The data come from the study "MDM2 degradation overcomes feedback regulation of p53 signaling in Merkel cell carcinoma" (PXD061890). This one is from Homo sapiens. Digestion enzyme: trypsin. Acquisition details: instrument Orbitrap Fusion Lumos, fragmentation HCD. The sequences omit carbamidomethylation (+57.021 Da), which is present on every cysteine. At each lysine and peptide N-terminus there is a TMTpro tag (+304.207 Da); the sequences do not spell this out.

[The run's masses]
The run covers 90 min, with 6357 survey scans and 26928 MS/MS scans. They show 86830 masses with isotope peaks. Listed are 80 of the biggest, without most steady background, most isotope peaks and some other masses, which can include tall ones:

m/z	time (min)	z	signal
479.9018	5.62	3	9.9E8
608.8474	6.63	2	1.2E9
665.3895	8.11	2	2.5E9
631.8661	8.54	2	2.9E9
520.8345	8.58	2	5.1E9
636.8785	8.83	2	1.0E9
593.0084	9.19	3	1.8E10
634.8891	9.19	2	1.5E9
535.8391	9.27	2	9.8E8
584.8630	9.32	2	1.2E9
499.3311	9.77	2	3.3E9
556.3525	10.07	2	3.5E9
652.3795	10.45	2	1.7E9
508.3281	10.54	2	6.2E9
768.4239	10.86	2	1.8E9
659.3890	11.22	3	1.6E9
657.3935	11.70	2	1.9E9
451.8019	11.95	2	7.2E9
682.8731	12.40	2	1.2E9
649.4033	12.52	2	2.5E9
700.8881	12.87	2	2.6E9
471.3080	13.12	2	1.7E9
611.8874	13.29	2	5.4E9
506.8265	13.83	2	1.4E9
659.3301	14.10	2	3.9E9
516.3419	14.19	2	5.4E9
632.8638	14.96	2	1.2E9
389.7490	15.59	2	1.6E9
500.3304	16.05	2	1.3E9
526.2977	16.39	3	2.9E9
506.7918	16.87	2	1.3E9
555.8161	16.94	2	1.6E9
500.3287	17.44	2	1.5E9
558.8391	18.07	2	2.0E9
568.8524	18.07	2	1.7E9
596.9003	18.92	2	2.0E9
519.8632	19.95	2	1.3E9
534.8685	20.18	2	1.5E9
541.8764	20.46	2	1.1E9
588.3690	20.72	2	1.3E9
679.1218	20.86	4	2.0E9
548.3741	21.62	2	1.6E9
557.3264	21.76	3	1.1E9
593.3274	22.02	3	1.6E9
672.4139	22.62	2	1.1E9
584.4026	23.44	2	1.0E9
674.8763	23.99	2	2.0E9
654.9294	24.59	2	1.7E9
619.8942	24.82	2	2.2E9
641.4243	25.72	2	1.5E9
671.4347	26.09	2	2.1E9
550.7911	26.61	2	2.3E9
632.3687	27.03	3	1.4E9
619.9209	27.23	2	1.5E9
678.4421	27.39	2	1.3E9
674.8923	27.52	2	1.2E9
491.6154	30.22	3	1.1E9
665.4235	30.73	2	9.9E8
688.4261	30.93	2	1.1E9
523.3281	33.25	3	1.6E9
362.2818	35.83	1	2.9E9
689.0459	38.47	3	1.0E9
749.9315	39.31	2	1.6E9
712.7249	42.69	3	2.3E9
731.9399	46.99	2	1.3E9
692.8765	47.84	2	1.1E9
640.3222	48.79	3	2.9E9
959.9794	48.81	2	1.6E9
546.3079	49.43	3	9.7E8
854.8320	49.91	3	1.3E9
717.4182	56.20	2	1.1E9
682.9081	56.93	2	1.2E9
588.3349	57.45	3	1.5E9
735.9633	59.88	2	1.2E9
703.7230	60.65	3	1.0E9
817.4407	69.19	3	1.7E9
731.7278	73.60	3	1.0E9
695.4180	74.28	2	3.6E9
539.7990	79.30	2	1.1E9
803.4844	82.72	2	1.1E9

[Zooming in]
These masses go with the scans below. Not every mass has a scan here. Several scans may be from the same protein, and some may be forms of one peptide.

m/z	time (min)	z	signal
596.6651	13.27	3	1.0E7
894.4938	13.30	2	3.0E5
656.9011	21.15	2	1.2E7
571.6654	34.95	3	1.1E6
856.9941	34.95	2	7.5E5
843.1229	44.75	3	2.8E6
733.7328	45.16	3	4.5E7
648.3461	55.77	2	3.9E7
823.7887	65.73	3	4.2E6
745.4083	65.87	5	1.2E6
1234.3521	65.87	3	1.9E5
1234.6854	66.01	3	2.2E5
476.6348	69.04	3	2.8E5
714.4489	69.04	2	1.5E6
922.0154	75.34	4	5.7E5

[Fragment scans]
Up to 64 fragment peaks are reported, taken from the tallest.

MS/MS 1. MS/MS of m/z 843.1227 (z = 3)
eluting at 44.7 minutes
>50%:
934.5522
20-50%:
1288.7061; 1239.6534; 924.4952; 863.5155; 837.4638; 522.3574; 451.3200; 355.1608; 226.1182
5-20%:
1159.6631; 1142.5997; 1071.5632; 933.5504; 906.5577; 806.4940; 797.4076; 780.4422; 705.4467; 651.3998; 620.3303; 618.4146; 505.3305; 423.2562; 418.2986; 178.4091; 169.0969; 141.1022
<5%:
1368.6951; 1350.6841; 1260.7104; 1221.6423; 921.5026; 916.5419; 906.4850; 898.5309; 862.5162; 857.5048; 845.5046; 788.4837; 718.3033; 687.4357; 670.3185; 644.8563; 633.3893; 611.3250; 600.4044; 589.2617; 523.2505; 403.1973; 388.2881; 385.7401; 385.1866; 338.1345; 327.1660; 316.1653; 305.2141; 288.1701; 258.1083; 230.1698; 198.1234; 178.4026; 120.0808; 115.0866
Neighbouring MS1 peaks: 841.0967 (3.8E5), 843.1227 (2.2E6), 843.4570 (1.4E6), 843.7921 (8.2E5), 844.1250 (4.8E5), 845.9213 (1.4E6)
Best match: LSLSTGAPQEPAFSGEEAK, probability 99%
From: Lysine-specific demethylase 4B (KDM4B, O94953)
Ions assigned:
mz,ion
934.55,b7
355.16,int PQE
1239.65,y9
924.50,y6
863.52,b6
451.32,y1
226.12,int PQ
837.46,y5
522.36,y2
1288.71,b10
651.40,y3
906.56,a7
620.33,y9++
1071.56,y7
618.41,b3
705.45,b4
418.30,b1
505.33,b2
1159.66,b9
806.49,b5
797.41,y12++
780.44,y4
169.10,int AP
141.10,int AP-CO
1142.60,y8
327.17,int TGAP
845.50,b6-H2O
523.25,int PQEPA
403.20,int PAFS
120.08,immonium F
316.17,int PAF
916.54,b7-H2O
788.48,b5-H2O
258.11,int QE
1221.64,y9-H2O
198.12,int PQ-CO
305.21,intact tag
589.26,int PAFSGE
1260.71,a10
1368.70,y10
906.49,y6-H2O
633.39,y3-H2O
600.40,b3-H2O
687.44,b4-H2O
670.32,int PQEPAF
611.33,y9-H2O++
1350.68,y10-H2O

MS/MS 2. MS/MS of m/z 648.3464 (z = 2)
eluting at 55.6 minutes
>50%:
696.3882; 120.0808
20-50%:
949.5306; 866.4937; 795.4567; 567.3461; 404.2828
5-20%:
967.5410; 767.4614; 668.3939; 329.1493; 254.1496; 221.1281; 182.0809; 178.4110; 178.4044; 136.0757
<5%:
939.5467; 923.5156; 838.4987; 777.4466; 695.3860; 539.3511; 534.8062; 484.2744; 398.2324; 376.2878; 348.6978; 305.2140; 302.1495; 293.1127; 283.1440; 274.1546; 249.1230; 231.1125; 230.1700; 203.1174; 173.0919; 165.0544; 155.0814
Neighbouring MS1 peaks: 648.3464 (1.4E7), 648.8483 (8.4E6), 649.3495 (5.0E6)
Best match: VYEVATFY, probability 99%
From: NADH dehydrogenase [ubiquinone] flavoprotein 2, mitochondrial (NDUFV2, P19404)
Ions assigned:
mz,ion
696.39,b3
120.08,immonium F
795.46,b4
949.53,b6-H2O
866.49,b5
404.28,b1
567.35,b2
221.13,int TF-CO
329.15,y2
136.08,immonium Y
967.54,b6
668.39,a3
182.08,y1
767.46,a4
376.29,a1
249.12,int TF
293.11,int YE
155.08,int AT-H2O
305.21,intact tag
777.45,b4-H2O
939.55,a6
173.09,int AT
231.11,int TF-H2O
539.35,a2
838.50,a5

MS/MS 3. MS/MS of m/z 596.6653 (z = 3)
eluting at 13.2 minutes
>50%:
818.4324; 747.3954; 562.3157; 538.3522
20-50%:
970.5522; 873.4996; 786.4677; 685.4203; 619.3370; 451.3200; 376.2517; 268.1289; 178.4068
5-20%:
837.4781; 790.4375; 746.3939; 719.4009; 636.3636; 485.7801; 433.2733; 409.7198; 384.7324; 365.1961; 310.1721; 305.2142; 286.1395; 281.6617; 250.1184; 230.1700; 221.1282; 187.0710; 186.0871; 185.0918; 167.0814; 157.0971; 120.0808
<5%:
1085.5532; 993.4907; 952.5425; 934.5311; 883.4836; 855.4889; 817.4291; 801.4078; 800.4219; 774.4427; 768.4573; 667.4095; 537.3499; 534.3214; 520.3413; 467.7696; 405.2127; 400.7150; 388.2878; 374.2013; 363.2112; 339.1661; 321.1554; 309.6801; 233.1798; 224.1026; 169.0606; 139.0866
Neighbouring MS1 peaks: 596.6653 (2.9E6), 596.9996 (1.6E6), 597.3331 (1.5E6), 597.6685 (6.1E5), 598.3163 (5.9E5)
Best match: AGEGQAPSTFSK, probability 99%
From: Lysine-specific demethylase 4B (KDM4B, O94953)
Ions assigned:
mz,ion
538.35,y2
747.40,b5
818.43,b6
562.32,b3
685.42,y3
451.32,y1
970.55,y6
619.34,b4
268.13,int PST-H2O
786.47,y4
873.50,y5
376.25,b1
719.40,a5
433.27,b2
790.44,a6
485.78,y6++
120.08,immonium F
186.09,int GQ
384.73,y4-H2O++
157.10,int PS-CO
167.08,int PS-H2O
185.09,int PS
187.07,int GE
305.21,intact tag
286.14,int PST
801.41,b6-NH3
1085.55,b9-H2O
768.46,y4-H2O
169.06,int GE-H2O
855.49,y5-H2O
800.42,b6-H2O
534.32,a3
952.54,y6-H2O
667.41,y3-H2O
520.34,y2-H2O

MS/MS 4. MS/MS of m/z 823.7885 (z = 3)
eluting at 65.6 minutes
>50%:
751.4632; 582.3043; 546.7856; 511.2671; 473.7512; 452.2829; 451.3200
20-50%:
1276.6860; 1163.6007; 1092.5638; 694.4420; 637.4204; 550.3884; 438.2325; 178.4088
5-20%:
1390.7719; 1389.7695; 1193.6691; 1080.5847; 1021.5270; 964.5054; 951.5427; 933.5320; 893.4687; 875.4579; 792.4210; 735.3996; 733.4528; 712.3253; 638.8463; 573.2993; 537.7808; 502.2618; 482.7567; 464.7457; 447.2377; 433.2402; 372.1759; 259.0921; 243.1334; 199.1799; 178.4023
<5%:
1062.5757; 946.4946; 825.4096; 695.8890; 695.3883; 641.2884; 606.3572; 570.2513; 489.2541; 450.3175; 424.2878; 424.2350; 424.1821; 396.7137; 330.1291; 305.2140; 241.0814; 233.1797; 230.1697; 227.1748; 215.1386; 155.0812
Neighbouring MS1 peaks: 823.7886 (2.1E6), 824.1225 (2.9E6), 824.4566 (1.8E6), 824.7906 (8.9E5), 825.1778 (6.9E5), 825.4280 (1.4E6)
Best match: FPGEGTAGAALLEEAGGSVK, probability 99%
From: Lysine-specific demethylase 4B (KDM4B, O94953)
Ions assigned:
mz,ion
451.32,y1
751.46,y5
452.28,b1
1163.60,b10
694.44,y4
550.39,y2
637.42,y3
1276.69,b11
1092.56,b9
1080.58,y8
951.54,y7
735.40,b4
964.51,b7
893.47,b6
1021.53,b8
243.13,int LE
792.42,b5
1193.67,y9
875.46,b6-H2O
1390.77,b12 M+1
1389.77,b12
372.18,int LEE
259.09,int EE
199.18,int LL-CO
733.45,y5-H2O
933.53,y7-H2O
606.36,b3
1062.58,y8-H2O
424.29,a1
946.49,b7-H2O
155.08,int PG
227.17,int LL
215.14,int LE-CO
241.08,int EE-H2O
305.21,intact tag
330.13,int EEA

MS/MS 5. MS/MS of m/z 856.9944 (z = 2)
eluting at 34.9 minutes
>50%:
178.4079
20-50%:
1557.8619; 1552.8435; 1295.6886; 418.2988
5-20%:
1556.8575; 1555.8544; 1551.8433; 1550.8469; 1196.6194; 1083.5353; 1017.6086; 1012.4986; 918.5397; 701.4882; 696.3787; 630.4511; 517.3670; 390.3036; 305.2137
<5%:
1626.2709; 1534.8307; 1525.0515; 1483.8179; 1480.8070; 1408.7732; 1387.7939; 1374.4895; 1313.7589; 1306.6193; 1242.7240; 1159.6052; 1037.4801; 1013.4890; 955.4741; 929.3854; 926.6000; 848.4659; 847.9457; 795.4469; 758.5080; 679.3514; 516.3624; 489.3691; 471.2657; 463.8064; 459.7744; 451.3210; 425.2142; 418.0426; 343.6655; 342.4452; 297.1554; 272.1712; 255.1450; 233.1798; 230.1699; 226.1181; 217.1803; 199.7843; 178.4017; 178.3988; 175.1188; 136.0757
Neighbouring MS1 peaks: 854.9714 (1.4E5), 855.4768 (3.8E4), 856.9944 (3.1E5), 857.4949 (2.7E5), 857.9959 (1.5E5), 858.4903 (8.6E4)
Best match: IVLAGCVPQAQPR, probability 99%
From: Threonylcarbamoyladenosine tRNA methylthiotransferase (CDKAL1, Q5VV42)
Ions assigned:
mz,ion
1295.69,y12
418.30,b1
1196.62,y11
1083.54,y10
1012.50,y9
517.37,b2
696.38,y6
630.45,b3
390.30,a1
1017.61,b7
701.49,b4
305.21,intact tag
918.54,b6
272.17,y2
425.21,int PQAQ
297.16,int PQA
255.15,y2-NH3
679.35,y6-NH3
758.51,b5
1313.76,b10
471.27,y4
226.12,int PQ
795.45,y7
175.12,y1
489.37,a2
955.47,y8
1242.72,b9

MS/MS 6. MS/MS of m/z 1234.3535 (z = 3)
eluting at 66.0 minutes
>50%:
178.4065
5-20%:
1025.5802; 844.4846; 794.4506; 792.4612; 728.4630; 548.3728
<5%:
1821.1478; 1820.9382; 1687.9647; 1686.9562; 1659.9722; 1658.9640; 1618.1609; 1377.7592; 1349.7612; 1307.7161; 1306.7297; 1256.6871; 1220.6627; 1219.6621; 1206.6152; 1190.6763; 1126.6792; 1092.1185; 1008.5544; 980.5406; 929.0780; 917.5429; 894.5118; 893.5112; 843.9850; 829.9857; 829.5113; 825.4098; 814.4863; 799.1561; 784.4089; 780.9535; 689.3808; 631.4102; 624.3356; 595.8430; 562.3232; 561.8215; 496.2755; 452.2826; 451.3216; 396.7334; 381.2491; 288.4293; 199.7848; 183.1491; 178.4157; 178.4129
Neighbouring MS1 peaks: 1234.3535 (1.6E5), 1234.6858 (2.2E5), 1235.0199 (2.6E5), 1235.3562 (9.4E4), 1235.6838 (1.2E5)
Best match: RPQQPNPPSAPLVPGLLDQSNPLSTPM[Oxidation]PK, probability 90%
From: General transcription factor 3C polypeptide 2 (GTF3C2, Q8WUA4)
Ions assigned:
mz,ion
548.37,y2
792.46,y4
728.46,y4-CH4SO
794.45,b12++
1025.58,b6
844.48,b13++ M+1
1687.96,b13 M+1
1659.97,a13 M+1
843.99,b13++
689.38,b10++
1190.68,y8
1377.76,b10
1686.96,b13
1658.96,a13
1126.68,y8-CH4SO
496.28,int PGLLD
595.84,y8++
980.54,y6
829.51,y5-CH4SO
396.73,y4++
894.51,b5-NH3
893.51,y5
814.49,b4
624.34,int PGLLDQ
562.32,b7++ M+1
561.82,b7++
451.32,y1
1008.55,b6-NH3
1349.76,a10
631.41,y3-CH4SO
381.25,int APLV
1306.73,b9

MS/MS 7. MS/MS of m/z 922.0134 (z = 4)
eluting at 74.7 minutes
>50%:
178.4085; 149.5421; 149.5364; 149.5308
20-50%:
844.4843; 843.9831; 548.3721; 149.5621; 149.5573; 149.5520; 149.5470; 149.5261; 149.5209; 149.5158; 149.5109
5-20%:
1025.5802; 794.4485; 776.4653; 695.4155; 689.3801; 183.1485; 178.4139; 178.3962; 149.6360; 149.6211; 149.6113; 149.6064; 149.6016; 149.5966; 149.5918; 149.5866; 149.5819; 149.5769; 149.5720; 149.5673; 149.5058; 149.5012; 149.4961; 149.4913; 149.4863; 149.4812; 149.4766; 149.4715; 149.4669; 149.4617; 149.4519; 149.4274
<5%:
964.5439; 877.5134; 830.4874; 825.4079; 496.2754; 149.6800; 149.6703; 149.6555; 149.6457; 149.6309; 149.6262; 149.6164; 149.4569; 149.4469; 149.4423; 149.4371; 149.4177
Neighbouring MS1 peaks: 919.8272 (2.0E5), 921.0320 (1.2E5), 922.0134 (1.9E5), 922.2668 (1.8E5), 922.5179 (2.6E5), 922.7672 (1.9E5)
Relative to scan 6, this peptide measures about 16.01 Da lighter. The peaks in common include scan 6's b6, b10++, b12++, b13++ and y2. Moved by the same mass: scan 6's y4 to 776.47, y5 to 877.51, y6 to 964.54.
Best match: RPQQPNPPSAPLVPGLLDQSNPLSTPMPK, probability 90%
From: General transcription factor 3C polypeptide 2 (GTF3C2, Q8WUA4)
Ions assigned:
mz,ion
844.48,b13++ M+1
548.37,y2
843.98,b13++
776.47,y4
794.45,b12++
689.38,b10++
1025.58,b6
964.54,y6
877.51,y5

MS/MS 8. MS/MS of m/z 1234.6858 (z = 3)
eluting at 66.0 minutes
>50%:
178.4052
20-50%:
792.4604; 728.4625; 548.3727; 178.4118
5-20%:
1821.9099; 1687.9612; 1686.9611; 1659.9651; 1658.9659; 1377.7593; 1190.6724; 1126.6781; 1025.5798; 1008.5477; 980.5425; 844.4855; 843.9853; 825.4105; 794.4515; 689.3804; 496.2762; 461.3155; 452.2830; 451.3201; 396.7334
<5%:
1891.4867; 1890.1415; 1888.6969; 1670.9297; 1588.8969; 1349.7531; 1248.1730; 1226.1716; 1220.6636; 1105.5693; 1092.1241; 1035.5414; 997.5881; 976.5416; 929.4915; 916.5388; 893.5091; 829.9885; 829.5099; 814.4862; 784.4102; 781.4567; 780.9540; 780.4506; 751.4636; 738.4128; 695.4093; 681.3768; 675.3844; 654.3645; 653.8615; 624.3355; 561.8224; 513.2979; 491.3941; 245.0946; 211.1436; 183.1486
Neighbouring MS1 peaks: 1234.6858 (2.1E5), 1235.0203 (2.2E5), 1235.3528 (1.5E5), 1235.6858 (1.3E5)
Best match: RPQQPNPPSAPLVPGLLDQSNPLSTPM[Oxidation]PK with an M+1 precursor, probability 99%
From: General transcription factor 3C polypeptide 2 (GTF3C2, Q8WUA4)
Ions assigned:
mz,ion
792.46,y4
548.37,y2
728.46,y4-CH4SO
1687.96,b13 M+1
844.49,b13++ M+1
794.45,b12++
1025.58,b6
843.99,b13++
1377.76,b10
1190.67,y8
689.38,b10++
1686.96,b13
1659.97,a13 M+1
461.32,b1
1126.68,y8-CH4SO
451.32,y1
1658.97,a13
496.28,int PGLLD
396.73,y4++
1008.55,b6-NH3
980.54,y6
893.51,y5
561.82,b7++
513.30,b6++
916.54,y6-CH4SO
829.51,y5-CH4SO
1349.75,a10
654.36,b9++ M+1
814.49,b4
653.86,b9++
695.41,y3
624.34,int PGLLDQ
997.59,a6

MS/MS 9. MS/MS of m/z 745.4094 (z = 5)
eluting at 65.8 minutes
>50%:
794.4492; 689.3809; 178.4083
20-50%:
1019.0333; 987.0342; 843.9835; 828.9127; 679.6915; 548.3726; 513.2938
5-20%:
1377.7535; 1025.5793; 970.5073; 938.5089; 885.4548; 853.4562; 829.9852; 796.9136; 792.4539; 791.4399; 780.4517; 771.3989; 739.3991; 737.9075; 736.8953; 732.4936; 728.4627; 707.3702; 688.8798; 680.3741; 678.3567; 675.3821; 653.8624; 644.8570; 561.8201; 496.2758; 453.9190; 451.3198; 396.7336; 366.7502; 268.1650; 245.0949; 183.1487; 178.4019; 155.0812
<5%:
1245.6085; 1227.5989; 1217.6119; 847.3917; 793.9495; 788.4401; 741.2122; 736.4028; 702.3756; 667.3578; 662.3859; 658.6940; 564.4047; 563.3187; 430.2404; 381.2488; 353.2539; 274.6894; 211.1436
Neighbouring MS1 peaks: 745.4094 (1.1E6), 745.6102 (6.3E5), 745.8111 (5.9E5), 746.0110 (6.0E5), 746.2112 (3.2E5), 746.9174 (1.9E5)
Best match: no peptide assigned

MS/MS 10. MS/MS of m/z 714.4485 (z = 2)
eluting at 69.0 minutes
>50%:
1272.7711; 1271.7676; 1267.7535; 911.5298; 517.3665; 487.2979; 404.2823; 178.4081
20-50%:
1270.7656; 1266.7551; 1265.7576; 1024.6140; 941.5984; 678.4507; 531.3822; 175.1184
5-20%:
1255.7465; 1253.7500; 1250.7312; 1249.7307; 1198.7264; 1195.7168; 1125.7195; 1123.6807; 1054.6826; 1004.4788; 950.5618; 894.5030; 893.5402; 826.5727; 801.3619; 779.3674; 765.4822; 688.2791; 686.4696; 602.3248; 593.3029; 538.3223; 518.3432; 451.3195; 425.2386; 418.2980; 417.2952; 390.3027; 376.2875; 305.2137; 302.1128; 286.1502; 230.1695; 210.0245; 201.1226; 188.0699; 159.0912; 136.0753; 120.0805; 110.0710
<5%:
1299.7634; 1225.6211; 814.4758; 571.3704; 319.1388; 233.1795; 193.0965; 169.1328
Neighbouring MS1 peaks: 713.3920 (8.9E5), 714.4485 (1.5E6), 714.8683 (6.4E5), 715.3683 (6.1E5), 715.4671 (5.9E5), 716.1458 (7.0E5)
Best match: VLPVLDLAQR, probability 99%
From: NADH dehydrogenase [ubiquinone] flavoprotein 2, mitochondrial (NDUFV2, P19404)
Ions assigned:
mz,ion
487.30,y4
911.53,y8
517.37,b2
404.28,b1
1024.61,y9
941.60,b6
175.12,y1
376.29,a1
425.24,int PVLD
305.21,intact tag
286.15,y2-NH3
1125.72,b8
602.32,y5
894.50,y8-NH3
1054.68,b7
538.32,int PVLDL
826.57,b5
814.48,y7

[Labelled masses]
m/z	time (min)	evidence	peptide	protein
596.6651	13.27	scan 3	AGEGQAPSTFSK	KDM4B
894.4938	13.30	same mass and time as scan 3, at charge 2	AGEGQAPSTFSK	KDM4B
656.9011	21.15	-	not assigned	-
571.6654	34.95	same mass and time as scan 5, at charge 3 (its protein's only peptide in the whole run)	IVLAGCVPQAQPR	CDKAL1 (rests on one peptide)
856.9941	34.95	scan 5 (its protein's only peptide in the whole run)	IVLAGCVPQAQPR	CDKAL1 (rests on one peptide)
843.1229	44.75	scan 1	LSLSTGAPQEPAFSGEEAK	KDM4B
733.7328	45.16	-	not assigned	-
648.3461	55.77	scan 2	VYEVATFY	NDUFV2
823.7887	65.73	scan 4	FPGEGTAGAALLEEAGGSVK	KDM4B
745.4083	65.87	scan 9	not assigned	-
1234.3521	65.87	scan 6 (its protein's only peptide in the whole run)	RPQQPNPPSAPLVPGLLDQSNPLSTPM[Oxidation]PK	GTF3C2 (rests on one peptide)
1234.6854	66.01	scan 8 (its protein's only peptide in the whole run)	RPQQPNPPSAPLVPGLLDQSNPLSTPM[Oxidation]PK with an M+1 precursor	GTF3C2 (rests on one peptide)
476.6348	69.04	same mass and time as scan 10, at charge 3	VLPVLDLAQR	NDUFV2
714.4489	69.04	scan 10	VLPVLDLAQR	NDUFV2
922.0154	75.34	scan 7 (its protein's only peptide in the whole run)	RPQQPNPPSAPLVPGLLDQSNPLSTPMPK	GTF3C2 (rests on one peptide)

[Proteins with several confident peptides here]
- Scans 1, 3 and 4: 3 peptides of Lysine-specific demethylase 4B (KDM4B, O94953). These scans cover residues 390-409, 591-602 and 1038-1056 of its 1096 residues.
- Scans 2 and 10: 2 peptides of NADH dehydrogenase [ubiquinone] flavoprotein 2, mitochondrial (NDUFV2, P19404). These scans cover residues 79-88 and 112-119 of its 249 residues.